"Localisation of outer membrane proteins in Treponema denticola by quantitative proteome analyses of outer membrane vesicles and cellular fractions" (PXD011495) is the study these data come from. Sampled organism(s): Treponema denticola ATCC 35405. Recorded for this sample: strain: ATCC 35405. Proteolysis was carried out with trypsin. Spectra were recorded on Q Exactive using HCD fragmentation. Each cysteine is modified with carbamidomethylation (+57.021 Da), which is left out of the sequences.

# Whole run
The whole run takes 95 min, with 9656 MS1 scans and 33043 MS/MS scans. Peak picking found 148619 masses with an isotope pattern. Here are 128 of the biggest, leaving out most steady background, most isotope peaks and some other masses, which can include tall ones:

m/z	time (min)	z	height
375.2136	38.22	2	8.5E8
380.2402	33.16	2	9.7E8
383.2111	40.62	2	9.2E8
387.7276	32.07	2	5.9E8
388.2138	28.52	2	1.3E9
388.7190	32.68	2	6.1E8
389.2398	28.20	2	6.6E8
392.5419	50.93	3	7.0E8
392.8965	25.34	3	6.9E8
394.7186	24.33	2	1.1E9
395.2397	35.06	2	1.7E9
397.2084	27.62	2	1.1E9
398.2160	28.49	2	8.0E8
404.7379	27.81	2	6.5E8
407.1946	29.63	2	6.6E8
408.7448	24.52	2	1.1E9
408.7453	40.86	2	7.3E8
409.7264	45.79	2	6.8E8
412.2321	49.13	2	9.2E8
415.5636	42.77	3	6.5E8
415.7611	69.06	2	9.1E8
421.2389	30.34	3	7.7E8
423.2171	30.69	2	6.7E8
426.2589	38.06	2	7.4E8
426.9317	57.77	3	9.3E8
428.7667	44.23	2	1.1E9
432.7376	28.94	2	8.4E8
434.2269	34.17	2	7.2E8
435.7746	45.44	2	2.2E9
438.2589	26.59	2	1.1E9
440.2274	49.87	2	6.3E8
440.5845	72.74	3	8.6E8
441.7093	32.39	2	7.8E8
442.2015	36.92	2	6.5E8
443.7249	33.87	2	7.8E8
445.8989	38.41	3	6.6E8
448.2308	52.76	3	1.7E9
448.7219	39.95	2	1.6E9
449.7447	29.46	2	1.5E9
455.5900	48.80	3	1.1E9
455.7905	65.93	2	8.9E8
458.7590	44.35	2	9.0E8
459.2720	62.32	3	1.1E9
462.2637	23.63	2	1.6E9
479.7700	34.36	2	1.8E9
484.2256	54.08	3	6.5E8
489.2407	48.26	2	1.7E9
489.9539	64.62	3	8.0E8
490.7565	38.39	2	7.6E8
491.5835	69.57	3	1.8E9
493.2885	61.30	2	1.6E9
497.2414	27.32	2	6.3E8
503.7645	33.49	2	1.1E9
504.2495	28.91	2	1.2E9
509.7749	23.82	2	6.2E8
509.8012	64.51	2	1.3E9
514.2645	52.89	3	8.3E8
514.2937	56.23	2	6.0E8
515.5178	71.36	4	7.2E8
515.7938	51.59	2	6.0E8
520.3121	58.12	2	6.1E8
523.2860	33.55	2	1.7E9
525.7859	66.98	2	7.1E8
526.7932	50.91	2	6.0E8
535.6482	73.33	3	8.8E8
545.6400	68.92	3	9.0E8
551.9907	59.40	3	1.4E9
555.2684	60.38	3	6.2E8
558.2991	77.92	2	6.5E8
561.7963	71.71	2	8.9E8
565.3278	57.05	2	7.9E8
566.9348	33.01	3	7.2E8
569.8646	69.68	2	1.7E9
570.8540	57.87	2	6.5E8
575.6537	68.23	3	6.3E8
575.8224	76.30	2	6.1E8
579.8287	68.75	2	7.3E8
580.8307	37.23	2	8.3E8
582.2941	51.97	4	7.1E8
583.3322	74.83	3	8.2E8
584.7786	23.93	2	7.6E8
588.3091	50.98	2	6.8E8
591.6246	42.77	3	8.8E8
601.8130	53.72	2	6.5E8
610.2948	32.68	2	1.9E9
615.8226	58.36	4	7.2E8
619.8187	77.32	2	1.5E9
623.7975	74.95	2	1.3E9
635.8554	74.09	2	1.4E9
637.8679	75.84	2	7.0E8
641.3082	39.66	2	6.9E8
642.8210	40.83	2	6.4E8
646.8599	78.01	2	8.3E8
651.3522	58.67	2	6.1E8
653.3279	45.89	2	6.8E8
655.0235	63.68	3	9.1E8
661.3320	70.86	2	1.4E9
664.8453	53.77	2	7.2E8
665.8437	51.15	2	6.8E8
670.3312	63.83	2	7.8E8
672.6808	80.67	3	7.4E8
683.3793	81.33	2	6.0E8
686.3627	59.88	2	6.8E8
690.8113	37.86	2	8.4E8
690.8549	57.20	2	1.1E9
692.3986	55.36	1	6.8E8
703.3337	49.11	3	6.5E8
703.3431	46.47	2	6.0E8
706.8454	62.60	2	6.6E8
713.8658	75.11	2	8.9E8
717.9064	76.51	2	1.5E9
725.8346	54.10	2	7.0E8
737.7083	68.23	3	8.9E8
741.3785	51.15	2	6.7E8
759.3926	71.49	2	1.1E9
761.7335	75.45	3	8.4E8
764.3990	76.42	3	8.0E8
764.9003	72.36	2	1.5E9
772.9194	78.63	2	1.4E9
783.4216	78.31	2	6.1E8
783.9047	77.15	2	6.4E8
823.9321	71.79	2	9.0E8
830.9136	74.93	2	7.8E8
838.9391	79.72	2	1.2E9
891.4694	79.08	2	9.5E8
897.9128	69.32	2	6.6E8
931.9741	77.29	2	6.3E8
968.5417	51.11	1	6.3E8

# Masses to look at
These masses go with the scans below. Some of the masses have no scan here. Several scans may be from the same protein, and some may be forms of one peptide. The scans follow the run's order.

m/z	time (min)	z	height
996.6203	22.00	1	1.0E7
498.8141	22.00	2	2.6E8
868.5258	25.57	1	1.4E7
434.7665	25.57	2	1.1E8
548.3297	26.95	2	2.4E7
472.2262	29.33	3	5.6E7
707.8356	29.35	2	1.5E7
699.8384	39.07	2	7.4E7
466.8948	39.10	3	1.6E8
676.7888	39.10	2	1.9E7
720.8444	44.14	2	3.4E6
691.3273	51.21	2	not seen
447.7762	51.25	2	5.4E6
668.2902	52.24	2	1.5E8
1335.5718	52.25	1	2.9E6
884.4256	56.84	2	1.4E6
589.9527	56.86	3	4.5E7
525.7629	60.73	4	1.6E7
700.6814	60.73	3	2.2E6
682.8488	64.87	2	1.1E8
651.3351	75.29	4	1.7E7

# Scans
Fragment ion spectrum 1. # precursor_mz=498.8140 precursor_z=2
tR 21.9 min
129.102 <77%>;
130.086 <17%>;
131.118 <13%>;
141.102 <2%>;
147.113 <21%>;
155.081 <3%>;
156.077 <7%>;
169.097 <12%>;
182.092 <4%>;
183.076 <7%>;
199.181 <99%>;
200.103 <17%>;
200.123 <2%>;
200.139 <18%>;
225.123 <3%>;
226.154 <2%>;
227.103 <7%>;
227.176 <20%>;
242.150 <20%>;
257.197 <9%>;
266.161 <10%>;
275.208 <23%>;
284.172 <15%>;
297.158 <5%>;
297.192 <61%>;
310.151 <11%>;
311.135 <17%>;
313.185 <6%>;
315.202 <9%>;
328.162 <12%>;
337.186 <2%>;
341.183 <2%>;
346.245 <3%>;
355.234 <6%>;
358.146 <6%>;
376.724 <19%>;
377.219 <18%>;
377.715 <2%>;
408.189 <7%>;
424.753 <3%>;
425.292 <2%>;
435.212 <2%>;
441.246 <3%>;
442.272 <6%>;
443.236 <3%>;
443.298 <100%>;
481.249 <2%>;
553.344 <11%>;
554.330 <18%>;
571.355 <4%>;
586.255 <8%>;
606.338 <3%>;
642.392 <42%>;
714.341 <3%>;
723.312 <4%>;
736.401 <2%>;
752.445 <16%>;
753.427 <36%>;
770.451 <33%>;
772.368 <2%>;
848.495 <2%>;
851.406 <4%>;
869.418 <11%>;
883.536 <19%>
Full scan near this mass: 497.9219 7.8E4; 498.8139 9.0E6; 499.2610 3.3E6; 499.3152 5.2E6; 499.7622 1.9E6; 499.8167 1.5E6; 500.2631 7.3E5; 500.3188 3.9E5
Interpreted peaks: 443.298 y(4); 199.181 a(2); 129.102 y(1)-18; 297.192 int. PAK; 642.392 y(6); 753.427 y(7)-17; 770.451 y(7); 275.208 y(2); 147.113 y(1); 242.150 int. LQ; 227.176 b(2); 883.536 y(8); 377.219 y(7)-17(2+); 200.139 int. AK; 554.330 b(5); 200.103 int. QA; 130.086 y(1)-17; 169.097 int. PA; 328.162 int. QAQ; 257.197 y(2)-18; 442.272 y(8)(2+); 355.234 b(3); 313.185 y(6)-17(2+); 297.158 int. AQP; 571.355 y(5); 346.245 y(3); 441.246 int. LQAQ; 141.102 int. PA-28
Sequence: ILQAQPAKK
Match probability: 99%

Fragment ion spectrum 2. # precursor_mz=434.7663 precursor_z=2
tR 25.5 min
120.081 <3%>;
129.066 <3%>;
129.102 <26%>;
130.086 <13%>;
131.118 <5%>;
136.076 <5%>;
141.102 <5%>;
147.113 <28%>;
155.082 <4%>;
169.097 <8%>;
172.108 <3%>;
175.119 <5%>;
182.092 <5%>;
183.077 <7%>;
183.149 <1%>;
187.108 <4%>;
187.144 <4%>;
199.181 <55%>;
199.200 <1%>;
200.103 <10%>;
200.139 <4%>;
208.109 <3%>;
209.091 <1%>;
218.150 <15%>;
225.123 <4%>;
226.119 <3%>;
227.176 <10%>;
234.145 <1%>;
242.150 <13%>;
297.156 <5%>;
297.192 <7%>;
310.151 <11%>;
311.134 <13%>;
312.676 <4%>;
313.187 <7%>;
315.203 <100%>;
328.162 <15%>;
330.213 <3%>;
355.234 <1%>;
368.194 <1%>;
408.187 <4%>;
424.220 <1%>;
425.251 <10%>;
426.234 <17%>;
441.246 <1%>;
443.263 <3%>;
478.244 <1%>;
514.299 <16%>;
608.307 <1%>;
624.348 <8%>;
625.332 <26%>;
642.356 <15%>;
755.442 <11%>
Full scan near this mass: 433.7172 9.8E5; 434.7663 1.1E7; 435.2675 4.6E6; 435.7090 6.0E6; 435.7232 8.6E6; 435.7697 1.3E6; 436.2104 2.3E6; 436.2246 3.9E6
Relative to scan 1, this peptide measures about 128.10 Da lighter. The peaks in common include scan 1's b(2), b(3) and y(1). Moved by the same mass: scan 1's y(3) to 218.150 (y(2) here), y(4) to 315.203 (y(3) here), y(5) to 443.263 (y(4) here), y(6) to 514.299 (y(5) here), y(7) to 642.356 (y(6) here).
Interpreted peaks: 315.203 y(3); 199.181 a(2); 147.113 y(1); 625.332 y(6)-17; 129.102 y(1)-18; 426.234 y(4)-17; 514.299 y(5); 218.150 y(2); 642.356 y(6); 328.162 int. QAQ; 130.086 y(1)-17; 242.150 int. LQ; 755.442 y(7); 200.103 int. QA; 425.251 y(4)-18; 227.176 b(2); 169.097 int. PA; 297.192 y(3)-18; 313.187 int. LQA; 297.156 int. AQP; 141.102 int. PA-28; 200.139 y(2)-18; 226.119 int. QP; 172.108 int. QA-28; 443.263 y(4); 441.246 int. LQAQ; 355.234 b(3); 368.194 int. AQPA
Sequence: ILQAQPAK
Match probability: 99%

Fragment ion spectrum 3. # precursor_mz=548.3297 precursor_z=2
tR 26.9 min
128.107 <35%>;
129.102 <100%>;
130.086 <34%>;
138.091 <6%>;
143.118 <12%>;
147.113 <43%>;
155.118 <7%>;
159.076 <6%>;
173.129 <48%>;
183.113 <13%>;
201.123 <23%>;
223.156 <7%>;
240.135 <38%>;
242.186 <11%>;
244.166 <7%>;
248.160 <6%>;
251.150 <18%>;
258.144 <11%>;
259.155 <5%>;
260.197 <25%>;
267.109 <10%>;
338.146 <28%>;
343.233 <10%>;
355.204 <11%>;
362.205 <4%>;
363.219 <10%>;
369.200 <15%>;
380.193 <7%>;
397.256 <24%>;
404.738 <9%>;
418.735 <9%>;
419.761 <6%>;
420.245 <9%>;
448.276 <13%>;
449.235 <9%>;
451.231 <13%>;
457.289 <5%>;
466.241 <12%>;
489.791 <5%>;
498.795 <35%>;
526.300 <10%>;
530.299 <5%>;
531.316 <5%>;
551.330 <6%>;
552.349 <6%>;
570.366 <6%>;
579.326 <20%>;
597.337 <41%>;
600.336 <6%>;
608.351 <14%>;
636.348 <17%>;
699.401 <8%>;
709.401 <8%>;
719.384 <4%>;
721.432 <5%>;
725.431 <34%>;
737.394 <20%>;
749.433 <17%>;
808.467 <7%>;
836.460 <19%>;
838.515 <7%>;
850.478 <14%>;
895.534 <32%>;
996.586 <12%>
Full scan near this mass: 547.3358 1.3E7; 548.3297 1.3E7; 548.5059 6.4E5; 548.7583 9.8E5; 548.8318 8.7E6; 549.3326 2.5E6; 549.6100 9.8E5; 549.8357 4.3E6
Interpreted peaks: 129.102 y(1)-18; 173.129 a(2); 147.113 y(1); 597.337 y(5); 240.135 b(3)-18; 498.795 y(9)(2+); 130.086 y(1)-17; 725.431 y(6); 895.534 y(8); 338.146 int. AEH; 260.197 y(2); 397.256 y(3); 201.123 b(2); 579.326 y(5)-18; 836.460 b(8); 251.150 int. HL; 448.276 y(8)(2+); 451.231 int. AEHL; 183.113 b(2)-18; 996.586 y(9); 466.241 int. KAEH; 258.144 b(3); 242.186 y(2)-18; 363.219 y(6)(2+); 526.300 y(4); 267.109 int. EH; 418.735 b(8)(2+); 699.401 b(7); 380.193 int. EHL; 808.467 a(8); 838.515 y(7); 223.156 int. HL-28; 159.076 int. TG; 419.761 y(7)(2+); 552.349 b(6)-18; 570.366 b(6); 489.791 y(9)-18(2+)
Sequence: VTGLKAEHLK
Match probability: 99%

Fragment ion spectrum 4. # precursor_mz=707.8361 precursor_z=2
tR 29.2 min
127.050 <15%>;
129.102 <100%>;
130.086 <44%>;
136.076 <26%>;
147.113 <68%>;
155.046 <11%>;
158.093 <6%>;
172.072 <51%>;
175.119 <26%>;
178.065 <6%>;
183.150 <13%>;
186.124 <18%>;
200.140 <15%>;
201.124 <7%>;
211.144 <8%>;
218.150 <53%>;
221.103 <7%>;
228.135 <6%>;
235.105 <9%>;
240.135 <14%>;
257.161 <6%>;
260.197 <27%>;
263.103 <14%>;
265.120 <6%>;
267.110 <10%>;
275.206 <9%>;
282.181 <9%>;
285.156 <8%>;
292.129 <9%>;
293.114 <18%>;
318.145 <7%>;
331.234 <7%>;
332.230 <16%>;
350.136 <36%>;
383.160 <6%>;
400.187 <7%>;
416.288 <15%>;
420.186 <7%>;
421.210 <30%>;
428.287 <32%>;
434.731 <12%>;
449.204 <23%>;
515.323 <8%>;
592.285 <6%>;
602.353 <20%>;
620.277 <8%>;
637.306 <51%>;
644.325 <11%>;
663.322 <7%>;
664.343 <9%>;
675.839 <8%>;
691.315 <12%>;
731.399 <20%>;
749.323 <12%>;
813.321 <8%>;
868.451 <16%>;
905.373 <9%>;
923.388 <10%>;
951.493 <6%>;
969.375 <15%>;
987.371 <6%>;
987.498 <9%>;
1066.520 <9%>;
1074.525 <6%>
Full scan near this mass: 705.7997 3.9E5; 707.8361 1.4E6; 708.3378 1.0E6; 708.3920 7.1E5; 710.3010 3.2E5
Interpreted peaks: 129.102 y(1)-18; 147.113 y(1); 218.150 y(2); 172.072 b(2); 130.086 y(1)-17; 428.287 y(4); 731.399 y(7); 602.353 y(6); 868.451 y(8); 200.140 y(2)-18; 969.375 b(9)-18; 434.731 y(8)(2+); 749.323 b(7)-64; 155.046 b(2)-17; 923.388 b(9)-64; 282.181 int. PLA; 1066.520 y(10)-64; 285.156 b(3); 675.839 p-64(2+); 515.323 y(5); 620.277 b(6)-64; 813.321 b(7); 201.124 y(2)-17; 331.234 y(3); 400.187 b(4); 257.161 a(3); 383.160 b(4)-17; 951.493 y(9)-64
Sequence: GNLDM[Oxidation]HESSPLAK
Match probability: 99%

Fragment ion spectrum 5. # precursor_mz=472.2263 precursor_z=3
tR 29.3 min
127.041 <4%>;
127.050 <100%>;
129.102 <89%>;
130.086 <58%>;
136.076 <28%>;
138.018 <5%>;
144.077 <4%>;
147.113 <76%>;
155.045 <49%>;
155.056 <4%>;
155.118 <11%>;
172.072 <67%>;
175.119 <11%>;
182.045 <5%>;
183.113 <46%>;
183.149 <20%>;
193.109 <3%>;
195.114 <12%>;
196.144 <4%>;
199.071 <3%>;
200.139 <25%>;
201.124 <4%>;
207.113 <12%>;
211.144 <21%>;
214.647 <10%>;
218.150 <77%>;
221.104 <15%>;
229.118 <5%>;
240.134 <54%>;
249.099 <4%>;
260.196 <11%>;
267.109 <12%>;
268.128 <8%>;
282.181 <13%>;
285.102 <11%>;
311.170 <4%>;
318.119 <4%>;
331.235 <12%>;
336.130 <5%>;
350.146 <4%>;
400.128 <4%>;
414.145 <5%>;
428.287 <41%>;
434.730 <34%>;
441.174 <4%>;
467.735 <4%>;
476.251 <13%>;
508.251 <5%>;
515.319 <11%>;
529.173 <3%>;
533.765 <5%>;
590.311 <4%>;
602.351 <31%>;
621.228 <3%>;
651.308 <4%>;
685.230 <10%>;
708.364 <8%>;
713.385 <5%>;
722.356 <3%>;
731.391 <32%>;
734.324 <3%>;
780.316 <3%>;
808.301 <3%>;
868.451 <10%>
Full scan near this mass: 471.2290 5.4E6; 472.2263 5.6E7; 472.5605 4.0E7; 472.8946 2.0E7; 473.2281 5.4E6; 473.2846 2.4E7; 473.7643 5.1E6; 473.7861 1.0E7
Same neutral mass as scan 4, in a different charge state and at about the same time. Recurring here: scan 4's y(2), y(3), y(4), y(5), y(6), y(7), y(8) and y(8)(2+).
Interpreted peaks: 129.102 y(1)-18; 218.150 y(2); 147.113 y(1); 172.072 b(2); 130.086 y(1)-17; 155.045 b(2)-17; 428.287 y(4); 434.730 y(8)(2+); 731.391 y(7); 602.351 y(6); 200.139 y(2)-18; 211.144 int. PL; 183.149 int. PL-28; 476.251 y(9)-64(2+); 282.181 int. PLA; 331.235 y(3); 267.109 int. HE; 285.102 int. M[Oxidation]H; 515.319 y(5); 868.451 y(8); 214.647 y(4)(2+); 268.128 b(3)-17; 713.385 y(7)-18; 508.251 y(9)(2+); 229.118 int. LD; 414.145 int. M[Oxidation]HE; 201.124 y(2)-17; 441.174 int. HESS; 144.077 a(2); 400.128 int. DM[Oxidation]H; 249.099 int. HE-18; 529.173 int. DM[Oxidation]HE
Sequence: GNLDM[Oxidation]HESSPLAK
Match probability: 99%

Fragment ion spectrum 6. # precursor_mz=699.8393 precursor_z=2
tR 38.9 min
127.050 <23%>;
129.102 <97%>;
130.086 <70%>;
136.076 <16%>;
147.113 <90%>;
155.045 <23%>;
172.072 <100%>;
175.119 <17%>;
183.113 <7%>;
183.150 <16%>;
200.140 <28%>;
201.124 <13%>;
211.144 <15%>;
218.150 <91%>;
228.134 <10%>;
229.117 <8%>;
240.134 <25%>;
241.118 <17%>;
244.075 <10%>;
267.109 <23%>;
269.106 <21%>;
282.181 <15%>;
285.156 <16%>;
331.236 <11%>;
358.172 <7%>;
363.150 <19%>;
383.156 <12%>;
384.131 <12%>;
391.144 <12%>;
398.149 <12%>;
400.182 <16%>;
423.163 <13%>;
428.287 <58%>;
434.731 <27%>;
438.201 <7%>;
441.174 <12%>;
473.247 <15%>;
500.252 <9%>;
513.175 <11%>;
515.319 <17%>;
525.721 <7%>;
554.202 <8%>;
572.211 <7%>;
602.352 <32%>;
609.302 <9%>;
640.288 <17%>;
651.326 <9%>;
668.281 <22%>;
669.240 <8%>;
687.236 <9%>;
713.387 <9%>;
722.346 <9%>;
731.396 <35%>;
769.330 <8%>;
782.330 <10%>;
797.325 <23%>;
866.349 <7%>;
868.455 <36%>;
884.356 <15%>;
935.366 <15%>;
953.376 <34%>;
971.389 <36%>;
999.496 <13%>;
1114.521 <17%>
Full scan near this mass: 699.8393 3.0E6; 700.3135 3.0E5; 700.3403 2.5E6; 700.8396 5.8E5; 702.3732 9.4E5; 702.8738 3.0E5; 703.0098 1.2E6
Against scan 5, this peptide measures about 15.99 Da lighter. Recurring here: scan 5's y(2), y(3), y(4), y(5), y(6), y(7), y(8) and y(8)(2+). Moved by the same mass, divided by the ion's charge: scan 5's y(9)(2+) to 500.252.
Interpreted peaks: 172.072 b(2); 129.102 y(1)-18; 218.150 y(2); 147.113 y(1); 130.086 y(1)-17; 428.287 y(4); 971.389 b(9); 868.455 y(8); 731.396 y(7); 953.376 b(9)-18; 602.352 y(6); 200.140 y(2)-18; 434.731 y(8)(2+); 797.325 b(7); 155.045 b(2)-17; 267.109 int. HE; 668.281 b(6); 269.106 int. MH; 515.319 y(5); 1114.521 y(10); 640.288 a(6); 400.182 b(4); 285.156 b(3); 183.150 int. PL-28; 211.144 int. PL; 282.181 int. PLA; 884.356 b(8); 201.124 y(2)-17; 999.496 y(9); 383.156 b(4)-17; 398.149 int. MHE; 441.174 int. HESS; 384.131 int. DMH; 331.236 y(3); 513.175 int. DMHE; 228.134 int. NL; 500.252 y(9)(2+); 713.387 y(7)-18; 229.117 int. LD; 769.330 a(7); 866.349 b(8)-18; 525.721 b(10)-18(2+)
Sequence: GNLDMHESSPLAK
Match probability: 99%

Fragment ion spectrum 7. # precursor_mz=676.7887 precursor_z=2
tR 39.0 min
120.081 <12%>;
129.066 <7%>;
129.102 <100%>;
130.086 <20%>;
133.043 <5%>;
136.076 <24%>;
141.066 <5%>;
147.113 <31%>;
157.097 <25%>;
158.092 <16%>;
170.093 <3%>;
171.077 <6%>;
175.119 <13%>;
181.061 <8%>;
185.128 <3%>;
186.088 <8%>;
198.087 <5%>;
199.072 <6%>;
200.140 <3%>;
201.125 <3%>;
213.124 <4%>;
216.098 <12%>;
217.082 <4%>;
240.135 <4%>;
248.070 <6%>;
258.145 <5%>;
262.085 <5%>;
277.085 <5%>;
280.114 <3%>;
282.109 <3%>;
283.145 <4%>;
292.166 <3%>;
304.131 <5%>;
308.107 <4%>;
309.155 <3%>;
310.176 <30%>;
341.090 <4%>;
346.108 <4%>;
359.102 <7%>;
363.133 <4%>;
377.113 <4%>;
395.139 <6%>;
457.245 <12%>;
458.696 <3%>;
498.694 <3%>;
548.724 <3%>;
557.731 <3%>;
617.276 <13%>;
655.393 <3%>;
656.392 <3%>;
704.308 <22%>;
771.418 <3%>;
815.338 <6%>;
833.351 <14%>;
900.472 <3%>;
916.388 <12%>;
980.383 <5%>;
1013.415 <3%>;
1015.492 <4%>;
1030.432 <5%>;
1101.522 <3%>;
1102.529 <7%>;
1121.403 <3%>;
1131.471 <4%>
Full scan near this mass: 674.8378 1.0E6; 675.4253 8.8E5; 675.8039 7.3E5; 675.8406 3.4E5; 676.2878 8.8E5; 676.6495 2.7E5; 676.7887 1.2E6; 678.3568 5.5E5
Interpreted peaks: 129.102 a(2); 147.113 y(1); 310.176 y(2); 157.097 b(2); 136.076 imm. Y; 704.308 y(5); 130.086 y(1)-17; 833.351 y(6); 617.276 y(4); 216.098 int. TN; 120.081 imm. F; 916.388 y(7)-64; 457.245 y(3); 359.102 int. ESC-18; 248.070 int. SC; 199.072 int. ES-18; 815.338 y(6)-18; 395.139 int. SCF; 258.145 b(3); 980.383 y(7); 198.087 int. TN-18; 1030.432 y(8)-64; 262.085 int. NM[Oxidation]; 133.043 imm. C(cam); 277.085 int. M[Oxidation]E; 217.082 int. ES; 377.113 int. ESC; 1131.471 y(9)-64; 363.133 int. TNM[Oxidation]; 308.107 int. CF; 240.135 b(3)-18; 292.166 y(2)-18; 280.114 int. CF-28; 201.125 int. VT
Sequence: GVTNM[Oxidation]ESCFYK via the M+1 peak
Match probability: 99%

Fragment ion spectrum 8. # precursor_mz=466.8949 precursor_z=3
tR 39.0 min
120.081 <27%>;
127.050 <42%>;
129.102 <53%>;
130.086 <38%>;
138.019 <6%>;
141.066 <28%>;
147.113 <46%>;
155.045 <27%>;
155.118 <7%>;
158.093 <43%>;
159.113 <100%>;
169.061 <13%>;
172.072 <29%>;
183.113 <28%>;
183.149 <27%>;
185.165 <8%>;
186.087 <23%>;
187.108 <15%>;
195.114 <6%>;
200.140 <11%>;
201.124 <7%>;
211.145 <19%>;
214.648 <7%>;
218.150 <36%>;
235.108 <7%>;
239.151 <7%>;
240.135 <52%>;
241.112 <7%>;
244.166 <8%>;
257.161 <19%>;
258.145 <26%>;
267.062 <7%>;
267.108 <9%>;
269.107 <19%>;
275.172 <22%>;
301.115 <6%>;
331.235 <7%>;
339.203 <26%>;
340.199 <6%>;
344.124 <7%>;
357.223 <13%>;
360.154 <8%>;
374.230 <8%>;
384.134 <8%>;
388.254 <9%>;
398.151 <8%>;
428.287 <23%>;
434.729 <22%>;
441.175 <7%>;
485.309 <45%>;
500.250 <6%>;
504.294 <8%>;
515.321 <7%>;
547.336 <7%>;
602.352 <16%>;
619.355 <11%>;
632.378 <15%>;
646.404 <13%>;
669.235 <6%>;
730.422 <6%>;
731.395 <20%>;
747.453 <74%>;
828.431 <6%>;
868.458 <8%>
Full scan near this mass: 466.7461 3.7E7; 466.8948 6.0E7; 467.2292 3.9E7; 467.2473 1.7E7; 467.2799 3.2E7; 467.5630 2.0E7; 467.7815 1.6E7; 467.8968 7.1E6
Same neutral mass as scan 6, at another charge and at about the same time. Shared peaks include that scan's y(3), y(4), y(5), y(6), y(7), y(8), y(8)(2+) and y(9)(2+).
Interpreted peaks: 129.102 y(1)-18; 147.113 y(1); 130.086 y(1)-17; 218.150 y(2); 172.072 b(2); 155.045 b(2)-17; 428.287 y(4); 434.729 y(8)(2+); 731.395 y(7); 257.161 a(3); 602.352 y(6); 200.140 y(2)-18; 384.134 int. DMH; 868.458 y(8); 398.151 int. MHE; 441.175 int. HESS; 201.124 y(2)-17; 214.648 y(4)(2+); 515.321 y(5); 331.235 y(3); 500.250 y(9)(2+)
Sequence: GNLDMHESSPLAK
Match probability: 99%

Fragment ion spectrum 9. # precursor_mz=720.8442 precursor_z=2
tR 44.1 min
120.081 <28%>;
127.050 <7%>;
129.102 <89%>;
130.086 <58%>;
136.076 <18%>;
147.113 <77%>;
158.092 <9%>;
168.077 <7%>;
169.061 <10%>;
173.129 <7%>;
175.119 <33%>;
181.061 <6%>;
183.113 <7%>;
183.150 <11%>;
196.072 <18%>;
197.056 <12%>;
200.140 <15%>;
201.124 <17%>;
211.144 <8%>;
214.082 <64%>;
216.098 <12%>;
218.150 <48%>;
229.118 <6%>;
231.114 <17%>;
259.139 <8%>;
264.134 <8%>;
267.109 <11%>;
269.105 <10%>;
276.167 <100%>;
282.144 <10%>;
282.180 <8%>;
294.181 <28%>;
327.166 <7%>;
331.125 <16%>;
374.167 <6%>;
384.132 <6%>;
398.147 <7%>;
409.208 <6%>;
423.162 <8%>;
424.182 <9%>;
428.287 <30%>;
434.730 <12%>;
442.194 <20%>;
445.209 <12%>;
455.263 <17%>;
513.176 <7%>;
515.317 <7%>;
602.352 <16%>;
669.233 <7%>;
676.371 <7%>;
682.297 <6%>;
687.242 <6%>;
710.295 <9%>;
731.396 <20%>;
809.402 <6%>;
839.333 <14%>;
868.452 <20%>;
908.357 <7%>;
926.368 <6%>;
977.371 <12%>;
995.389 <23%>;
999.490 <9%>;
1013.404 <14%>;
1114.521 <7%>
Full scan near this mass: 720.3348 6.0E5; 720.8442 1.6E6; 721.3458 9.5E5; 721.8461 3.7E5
Against scan 6, the neutral mass is about 42.01 Da heavier. Recurring here: that scan's y(4), y(5), y(6), y(7), y(8), y(8)(2+), y(9) and y(10). Moved by the same mass: scan 6's b(2) to 214.082, b(3) to 327.166, b(4) to 442.194, b(6) to 710.295, b(7) to 839.333.
Interpreted peaks: 129.102 y(1)-18; 147.113 y(1); 214.082 b(2); 130.086 y(1)-17; 218.150 y(2); 428.287 y(4); 995.389 b(9)-18; 731.396 y(7); 868.452 y(8); 442.194 b(4); 196.072 b(2)-18; 201.124 y(2)-17; 602.352 y(6); 200.140 y(2)-18; 1013.404 b(9); 839.333 b(7); 197.056 b(2)-17; 434.730 y(8)(2+); 267.109 int. HE; 183.150 int. PL-28; 269.105 int. MH; 710.295 b(6); 999.490 y(9); 424.182 b(4)-18; 211.144 int. PL; 282.180 int. PLA; 1114.521 y(10); 513.176 int. DMHE; 398.147 int. MHE; 327.166 b(3); 908.357 b(8)-18; 515.317 y(5); 384.132 int. DMH; 682.297 a(6); 926.368 b(8); 229.118 int. LD
Sequence: [Acetyl]-GNLDMHESSPLAK
Match probability: 80%

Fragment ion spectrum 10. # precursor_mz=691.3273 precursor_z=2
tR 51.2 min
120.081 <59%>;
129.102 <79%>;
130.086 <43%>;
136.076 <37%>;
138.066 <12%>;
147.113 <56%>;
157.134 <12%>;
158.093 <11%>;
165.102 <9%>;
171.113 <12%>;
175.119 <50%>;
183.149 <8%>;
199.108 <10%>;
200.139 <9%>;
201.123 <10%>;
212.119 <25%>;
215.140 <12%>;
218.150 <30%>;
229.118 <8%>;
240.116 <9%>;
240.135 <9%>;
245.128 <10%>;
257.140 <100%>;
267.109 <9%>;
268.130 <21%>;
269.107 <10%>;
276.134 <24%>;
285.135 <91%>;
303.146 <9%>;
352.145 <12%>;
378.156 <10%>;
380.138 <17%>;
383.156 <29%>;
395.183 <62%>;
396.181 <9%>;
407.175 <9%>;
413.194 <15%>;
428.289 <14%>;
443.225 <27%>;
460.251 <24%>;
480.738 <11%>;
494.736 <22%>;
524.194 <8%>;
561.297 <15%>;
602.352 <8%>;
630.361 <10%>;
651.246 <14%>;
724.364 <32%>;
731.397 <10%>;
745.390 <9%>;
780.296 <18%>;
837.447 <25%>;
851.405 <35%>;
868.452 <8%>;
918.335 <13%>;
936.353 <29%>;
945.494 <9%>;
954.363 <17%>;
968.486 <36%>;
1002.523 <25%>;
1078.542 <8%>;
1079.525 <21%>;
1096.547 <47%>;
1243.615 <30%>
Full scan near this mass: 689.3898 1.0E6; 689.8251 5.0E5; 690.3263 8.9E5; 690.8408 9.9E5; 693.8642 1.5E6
Against scan 8, this peptide measures about 17.02 Da lighter. The peaks in common include scan 8's y(1), y(2), y(4), y(6), y(7) and y(8).
Interpreted peaks: 129.102 y(1)-18; 147.113 y(1); 130.086 y(1)-17; 218.150 y(2); 936.353 b(9)-18; 383.156 b(4); 268.130 b(3); 780.296 b(7); 954.363 b(9); 428.289 y(4); 201.123 y(2)-17; 731.397 y(7); 200.139 y(2)-18; 240.135 a(3); 868.452 y(8); 602.352 y(6)
Sequence: GN[Ammonia-loss]LDMHESSPLAK
Match probability: 70%

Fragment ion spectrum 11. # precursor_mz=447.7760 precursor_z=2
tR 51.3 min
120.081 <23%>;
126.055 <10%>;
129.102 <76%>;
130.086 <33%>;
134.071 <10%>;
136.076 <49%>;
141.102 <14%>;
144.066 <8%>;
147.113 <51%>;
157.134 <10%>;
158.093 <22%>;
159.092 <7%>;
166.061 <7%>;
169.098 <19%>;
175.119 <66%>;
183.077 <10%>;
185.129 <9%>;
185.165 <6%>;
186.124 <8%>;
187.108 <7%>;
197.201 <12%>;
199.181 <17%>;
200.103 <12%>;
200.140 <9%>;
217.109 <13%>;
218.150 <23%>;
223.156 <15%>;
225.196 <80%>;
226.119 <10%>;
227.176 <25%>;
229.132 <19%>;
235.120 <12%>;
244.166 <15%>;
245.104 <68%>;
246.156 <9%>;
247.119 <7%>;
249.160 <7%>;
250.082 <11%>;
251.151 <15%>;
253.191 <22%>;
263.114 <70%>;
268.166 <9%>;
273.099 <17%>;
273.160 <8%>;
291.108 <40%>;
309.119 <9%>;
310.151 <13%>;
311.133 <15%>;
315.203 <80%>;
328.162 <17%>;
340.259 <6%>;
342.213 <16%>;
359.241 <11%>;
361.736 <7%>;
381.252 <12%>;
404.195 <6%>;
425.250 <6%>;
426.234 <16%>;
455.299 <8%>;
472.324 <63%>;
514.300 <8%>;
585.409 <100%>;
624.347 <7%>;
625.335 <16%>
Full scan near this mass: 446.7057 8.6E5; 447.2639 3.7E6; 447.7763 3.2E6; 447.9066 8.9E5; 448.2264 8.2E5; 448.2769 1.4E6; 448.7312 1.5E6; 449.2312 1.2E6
Relative to scan 2, this peptide measures about 26.02 Da heavier. The peaks in common include scan 2's y(1), y(2), y(3) and y(5). Shifted by that mass: scan 2's b(2) to 253.191, b(3) to 381.252.
Interpreted peaks: 225.196 a(2); 315.203 y(3); 129.102 y(1)-18; 147.113 y(1); 130.086 y(1)-17; 218.150 y(2); 253.191 b(2); 328.162 int. QAQ; 625.335 y(6)-17; 426.234 y(4)-17; 381.252 b(3); 200.140 y(2)-18; 514.300 y(5); 425.250 y(4)-18
Sequence: [Delta:H(2)C(2)]-ILQAQPAK
Match probability: 90%

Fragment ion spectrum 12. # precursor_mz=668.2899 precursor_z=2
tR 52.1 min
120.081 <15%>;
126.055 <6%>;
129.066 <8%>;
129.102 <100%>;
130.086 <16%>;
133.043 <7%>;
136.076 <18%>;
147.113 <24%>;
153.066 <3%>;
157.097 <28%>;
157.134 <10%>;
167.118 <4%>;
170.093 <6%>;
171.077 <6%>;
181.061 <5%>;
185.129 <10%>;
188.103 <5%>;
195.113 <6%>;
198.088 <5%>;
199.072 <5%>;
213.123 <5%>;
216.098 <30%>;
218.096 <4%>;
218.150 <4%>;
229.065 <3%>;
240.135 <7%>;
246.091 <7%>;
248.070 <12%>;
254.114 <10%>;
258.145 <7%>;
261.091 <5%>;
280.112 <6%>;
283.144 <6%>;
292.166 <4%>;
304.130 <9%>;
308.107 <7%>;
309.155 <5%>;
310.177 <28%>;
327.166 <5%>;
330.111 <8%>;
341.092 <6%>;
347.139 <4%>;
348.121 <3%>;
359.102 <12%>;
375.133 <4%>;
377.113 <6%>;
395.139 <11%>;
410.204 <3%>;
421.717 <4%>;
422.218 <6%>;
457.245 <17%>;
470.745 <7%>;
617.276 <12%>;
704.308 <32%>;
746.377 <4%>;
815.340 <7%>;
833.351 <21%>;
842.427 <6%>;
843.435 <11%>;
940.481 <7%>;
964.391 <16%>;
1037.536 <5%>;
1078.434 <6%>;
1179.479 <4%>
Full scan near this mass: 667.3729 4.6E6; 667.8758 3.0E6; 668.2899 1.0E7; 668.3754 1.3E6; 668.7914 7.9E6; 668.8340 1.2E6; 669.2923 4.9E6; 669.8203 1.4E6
Interpreted peaks: 129.102 a(2); 704.308 y(5); 216.098 int. TN; 157.097 b(2); 310.177 y(2); 147.113 y(1); 833.351 y(6); 136.076 imm. Y; 457.245 y(3); 964.391 y(7); 130.086 y(1)-17; 120.081 imm. F; 617.276 y(4); 359.102 int. ESC-18; 248.070 int. SC; 395.139 int. SCF; 330.111 int. MES-18; 308.107 int. CF; 246.091 int. NM; 133.043 imm. C(cam); 815.340 y(6)-18; 240.135 b(3)-18; 258.145 b(3); 280.112 int. CF-28; 377.113 int. ESC; 1078.434 y(8); 261.091 int. ME; 198.088 int. TN-18; 188.103 int. TN-28; 347.139 int. TNM; 292.166 y(2)-18; 1179.479 y(9); 218.096 int. NM-28; 375.133 int. NME; 348.121 int. MES
Sequence: GVTNMESCFYK
Match probability: 99%

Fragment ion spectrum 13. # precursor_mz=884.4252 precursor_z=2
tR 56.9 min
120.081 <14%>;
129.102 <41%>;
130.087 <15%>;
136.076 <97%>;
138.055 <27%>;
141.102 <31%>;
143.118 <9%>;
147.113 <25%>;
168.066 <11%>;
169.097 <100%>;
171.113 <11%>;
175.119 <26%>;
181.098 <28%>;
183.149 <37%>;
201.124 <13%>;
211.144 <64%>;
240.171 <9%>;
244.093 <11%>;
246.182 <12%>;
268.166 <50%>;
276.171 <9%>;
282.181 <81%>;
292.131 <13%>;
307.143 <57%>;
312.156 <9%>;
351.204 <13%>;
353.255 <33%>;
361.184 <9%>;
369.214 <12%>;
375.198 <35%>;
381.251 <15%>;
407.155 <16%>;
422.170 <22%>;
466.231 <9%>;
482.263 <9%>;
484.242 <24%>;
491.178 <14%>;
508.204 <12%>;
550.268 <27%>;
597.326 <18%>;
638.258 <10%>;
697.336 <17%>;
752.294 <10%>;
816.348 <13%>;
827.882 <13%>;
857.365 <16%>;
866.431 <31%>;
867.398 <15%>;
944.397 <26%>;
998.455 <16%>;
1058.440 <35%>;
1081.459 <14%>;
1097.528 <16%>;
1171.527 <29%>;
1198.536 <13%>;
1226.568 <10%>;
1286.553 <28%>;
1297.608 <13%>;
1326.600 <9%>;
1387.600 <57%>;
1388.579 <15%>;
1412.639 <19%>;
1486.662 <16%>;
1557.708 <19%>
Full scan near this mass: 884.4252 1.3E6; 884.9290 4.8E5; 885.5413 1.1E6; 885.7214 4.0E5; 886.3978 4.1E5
Interpreted peaks: 169.097 int. PA; 282.181 b(3); 211.144 b(2); 307.143 y(2); 1387.600 y(11); 268.166 int. PAV; 129.102 y(1)-18; 183.149 a(2); 1058.440 y(8); 353.255 a(4); 141.102 int. PA-28; 1171.527 y(9); 1286.553 y(10); 550.268 y(4); 944.397 y(7); 147.113 y(1); 484.242 int. PAVTD; 422.170 y(3); 1557.708 y(13); 597.326 b(6); 697.336 y(5); 1486.662 y(12); 857.365 y(6); 381.251 b(4); 130.087 y(1)-17; 120.081 imm. F; 827.882 y(14)(2+); 201.124 int. VT; 369.214 int. PAVT; 171.113 int. AV; 276.171 int. FK; 143.118 int. AV-28
Sequence: LPAVTDINSCFKDCK
Match probability: 99%

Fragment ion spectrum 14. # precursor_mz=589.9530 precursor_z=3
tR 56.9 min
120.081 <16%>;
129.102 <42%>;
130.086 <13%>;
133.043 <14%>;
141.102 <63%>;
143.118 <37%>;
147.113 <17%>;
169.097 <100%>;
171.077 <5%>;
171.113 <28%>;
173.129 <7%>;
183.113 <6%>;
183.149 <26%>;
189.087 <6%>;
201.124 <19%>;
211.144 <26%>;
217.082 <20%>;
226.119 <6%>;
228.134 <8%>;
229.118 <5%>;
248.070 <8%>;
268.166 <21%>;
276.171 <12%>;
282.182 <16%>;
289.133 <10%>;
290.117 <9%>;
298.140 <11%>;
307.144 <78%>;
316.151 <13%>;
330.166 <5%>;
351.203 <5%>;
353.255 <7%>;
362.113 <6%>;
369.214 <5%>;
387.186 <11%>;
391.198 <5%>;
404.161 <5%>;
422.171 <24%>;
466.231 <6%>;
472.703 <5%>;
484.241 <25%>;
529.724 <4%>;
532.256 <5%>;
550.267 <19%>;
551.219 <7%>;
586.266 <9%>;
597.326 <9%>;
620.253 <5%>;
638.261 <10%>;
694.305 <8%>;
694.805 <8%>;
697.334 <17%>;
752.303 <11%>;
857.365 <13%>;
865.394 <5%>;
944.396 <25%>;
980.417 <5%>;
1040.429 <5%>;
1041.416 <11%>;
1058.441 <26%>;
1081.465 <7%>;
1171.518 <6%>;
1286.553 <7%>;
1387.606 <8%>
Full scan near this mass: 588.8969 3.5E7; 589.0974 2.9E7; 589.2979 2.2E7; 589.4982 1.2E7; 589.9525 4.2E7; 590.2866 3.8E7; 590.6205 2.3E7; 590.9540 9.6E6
Same neutral mass as scan 13, at another charge and at about the same time. Shared peaks include that scan's y(4), y(5), y(6), y(7), y(8), y(9), y(10) and y(11).
Interpreted peaks: 169.097 int. PA; 307.144 y(2); 141.102 int. PA-28; 129.102 y(1)-18; 143.118 int. AV-28; 171.113 int. AV; 183.149 a(2); 211.144 b(2); 1058.441 y(8); 944.396 y(7); 484.241 int. PAVTD; 422.171 y(3); 268.166 int. PAV; 217.082 int. TD; 550.267 y(4); 201.124 int. VT; 697.334 y(5); 147.113 y(1); 282.182 b(3); 120.081 imm. F; 133.043 imm. C(cam); 316.151 int. VTD; 857.365 y(6); 130.086 y(1)-17; 276.171 int. FK; 1041.416 y(8)-17; 298.140 int. VTD-18; 387.186 int. AVTD; 289.133 y(2)-18; 597.326 b(6); 586.266 y(9)(2+); 290.117 y(2)-17; 1387.606 y(11); 694.805 y(11)(2+) 13C; 694.305 y(11)(2+); 248.070 int. SC; 228.134 int. IN; 173.129 int. VT-28; 1286.553 y(10); 1171.518 y(9); 362.113 int. NSC; 183.113 int. VT-18; 189.087 int. TD-28; 1040.429 y(8)-18; 330.166 int. TDI; 391.198 int. FKD; 404.161 y(3)-18; 472.703 y(7)(2+); 532.256 y(4)-18; 229.118 int. DI; 369.214 int. PAVT; 529.724 y(8)(2+)
Sequence: LPAVTDINSCFKDCK
Match probability: 99%

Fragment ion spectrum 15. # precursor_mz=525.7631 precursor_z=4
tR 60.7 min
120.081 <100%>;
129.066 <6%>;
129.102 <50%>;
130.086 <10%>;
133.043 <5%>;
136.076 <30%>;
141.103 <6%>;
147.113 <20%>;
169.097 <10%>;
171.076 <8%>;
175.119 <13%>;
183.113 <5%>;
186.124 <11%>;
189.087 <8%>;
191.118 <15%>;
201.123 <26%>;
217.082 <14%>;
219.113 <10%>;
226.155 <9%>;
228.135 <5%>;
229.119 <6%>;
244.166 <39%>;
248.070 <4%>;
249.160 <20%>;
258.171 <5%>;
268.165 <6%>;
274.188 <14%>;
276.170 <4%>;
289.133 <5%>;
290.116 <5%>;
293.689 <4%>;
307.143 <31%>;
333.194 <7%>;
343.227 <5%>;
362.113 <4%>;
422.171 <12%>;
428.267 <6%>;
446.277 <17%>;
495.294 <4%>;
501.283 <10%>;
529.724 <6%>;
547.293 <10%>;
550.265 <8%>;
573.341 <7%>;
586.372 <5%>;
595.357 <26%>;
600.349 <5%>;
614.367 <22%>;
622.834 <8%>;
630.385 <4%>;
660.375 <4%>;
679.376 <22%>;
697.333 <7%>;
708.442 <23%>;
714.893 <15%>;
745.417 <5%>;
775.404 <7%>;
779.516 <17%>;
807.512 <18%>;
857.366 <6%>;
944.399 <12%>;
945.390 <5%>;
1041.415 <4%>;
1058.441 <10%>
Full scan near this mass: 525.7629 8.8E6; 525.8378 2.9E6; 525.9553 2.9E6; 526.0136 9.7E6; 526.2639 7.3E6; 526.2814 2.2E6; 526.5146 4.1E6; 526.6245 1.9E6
Against scan 14, the neutral mass is about 332.19 Da heavier. Shared peaks include scan 14's y(2), y(3), y(4), y(5), y(6), y(7), y(8) and y(8)(2+). Shifted by that mass: scan 14's b(3) to 614.367 (b(6) here).
Interpreted peaks: 120.081 imm. F; 129.102 y(1)-18; 307.143 y(2); 614.367 b(6); 147.113 y(1); 446.277 b(4); 422.171 y(3); 944.399 y(7); 1058.441 y(8); 130.086 y(1)-17; 550.265 y(4); 697.333 y(5); 333.194 b(3); 529.724 y(8)(2+); 268.165 int. PAV; 857.366 y(6); 428.267 b(4)-18; 586.372 a(6); 133.043 imm. C(cam); 289.133 y(2)-18; 290.116 y(2)-17; 1041.415 y(8)-17; 362.113 int. NSC
Sequence: FGKLPAVTDINSCFKDCK
Match probability: 99%

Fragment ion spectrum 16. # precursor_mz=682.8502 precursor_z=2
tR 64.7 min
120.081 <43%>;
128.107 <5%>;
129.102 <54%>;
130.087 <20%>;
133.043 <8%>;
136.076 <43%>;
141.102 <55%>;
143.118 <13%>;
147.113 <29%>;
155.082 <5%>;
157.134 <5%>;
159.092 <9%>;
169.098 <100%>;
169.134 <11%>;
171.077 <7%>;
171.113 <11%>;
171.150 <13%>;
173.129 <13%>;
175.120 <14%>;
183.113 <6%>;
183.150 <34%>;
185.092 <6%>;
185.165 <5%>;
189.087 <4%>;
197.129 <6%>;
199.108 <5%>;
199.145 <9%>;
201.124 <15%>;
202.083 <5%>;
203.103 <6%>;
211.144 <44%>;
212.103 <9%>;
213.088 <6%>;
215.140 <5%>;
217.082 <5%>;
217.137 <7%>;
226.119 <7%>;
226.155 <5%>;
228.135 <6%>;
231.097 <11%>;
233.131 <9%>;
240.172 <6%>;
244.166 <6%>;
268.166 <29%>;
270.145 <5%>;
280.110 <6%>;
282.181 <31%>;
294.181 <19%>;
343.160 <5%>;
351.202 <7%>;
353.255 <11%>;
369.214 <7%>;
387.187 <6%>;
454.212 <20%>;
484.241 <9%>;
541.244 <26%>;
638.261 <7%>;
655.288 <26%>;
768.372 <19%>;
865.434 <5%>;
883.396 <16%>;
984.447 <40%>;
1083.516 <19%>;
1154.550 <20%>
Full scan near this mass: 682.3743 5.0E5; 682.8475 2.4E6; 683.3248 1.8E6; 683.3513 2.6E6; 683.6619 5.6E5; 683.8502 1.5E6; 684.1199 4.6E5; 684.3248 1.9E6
Compared with scan 13, this peptide measures about 403.15 Da lighter. Recurring here: that scan's b(2), b(3) and y(1). Moved by the same mass: that scan's y(5) to 294.181 (y(2) here), y(6) to 454.212 (y(3) here), y(7) to 541.244 (y(4) here), y(8) to 655.288 (y(5) here), y(9) to 768.372 (y(6) here).
Interpreted peaks: 169.098 int. PA; 141.102 int. PA-28; 129.102 y(1)-18; 211.144 b(2); 120.081 imm. F; 984.447 y(8); 183.150 a(2); 282.181 b(3); 147.113 y(1); 268.166 int. PAV; 655.288 y(5); 541.244 y(4); 130.087 y(1)-17; 454.212 y(3); 1154.550 y(10); 294.181 y(2); 768.372 y(6); 1083.516 y(9); 883.396 y(7); 201.124 int. VT; 173.129 int. VT-28; 143.118 int. AV-28; 171.113 int. AV; 484.241 int. PAVTD; 133.043 imm. C(cam); 638.261 y(5)-17; 369.214 int. PAVT; 228.135 int. IN; 183.113 int. VT-18; 387.187 int. AVTD; 217.082 int. TD; 202.083 int. NS; 343.160 int. DIN; 189.087 int. TD-28
Sequence: LPAVTDINSCFK
Match probability: 99%

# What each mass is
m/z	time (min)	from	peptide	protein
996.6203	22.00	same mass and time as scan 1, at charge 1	ILQAQPAKK	Surface antigen, putative (Q73J41)
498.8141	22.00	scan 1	ILQAQPAKK	Surface antigen, putative (Q73J41)
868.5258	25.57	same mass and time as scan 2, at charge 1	ILQAQPAK	Surface antigen, putative (Q73J41)
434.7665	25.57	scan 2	ILQAQPAK	Surface antigen, putative (Q73J41)
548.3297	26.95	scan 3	VTGLKAEHLK	Surface antigen, putative (Q73J41)
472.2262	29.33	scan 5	GNLDM[Oxidation]HESSPLAK	Surface antigen, putative (Q73J41)
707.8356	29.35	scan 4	GNLDM[Oxidation]HESSPLAK	Surface antigen, putative (Q73J41)
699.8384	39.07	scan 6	GNLDMHESSPLAK	Surface antigen, putative (Q73J41)
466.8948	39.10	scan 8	GNLDMHESSPLAK	Surface antigen, putative (Q73J41)
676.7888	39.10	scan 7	GVTNM[Oxidation]ESCFYK via the M+1 peak	Surface antigen, putative (Q73J41)
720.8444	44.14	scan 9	[Acetyl]-GNLDMHESSPLAK (uncertain)	Surface antigen, putative (Q73J41), if the peptide is right
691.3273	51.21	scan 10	GN[Ammonia-loss]LDMHESSPLAK (uncertain)	Surface antigen, putative (Q73J41), if the peptide is right
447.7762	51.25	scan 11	[Delta:H(2)C(2)]-ILQAQPAK	Surface antigen, putative (Q73J41)
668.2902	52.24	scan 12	GVTNMESCFYK	Surface antigen, putative (Q73J41)
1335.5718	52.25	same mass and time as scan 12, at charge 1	GVTNMESCFYK	Surface antigen, putative (Q73J41)
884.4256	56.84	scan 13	LPAVTDINSCFKDCK	Surface antigen, putative (Q73J41)
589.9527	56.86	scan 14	LPAVTDINSCFKDCK	Surface antigen, putative (Q73J41)
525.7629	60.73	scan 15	FGKLPAVTDINSCFKDCK	Surface antigen, putative (Q73J41)
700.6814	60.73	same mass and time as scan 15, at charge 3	FGKLPAVTDINSCFKDCK	Surface antigen, putative (Q73J41)
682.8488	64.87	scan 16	LPAVTDINSCFK	Surface antigen, putative (Q73J41)
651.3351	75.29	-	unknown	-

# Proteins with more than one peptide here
- Scans 1, 2, 3, 4, 5, 6, 7, 8, 11, 12, 13, 14, 15 and 16: 8 peptides of Surface antigen, putative (TDE_2735, Q73J41). These scans cover residues 160-191, 196-213 and 224-234 of its 460 residues. Scans 9 and 10 may belong here too.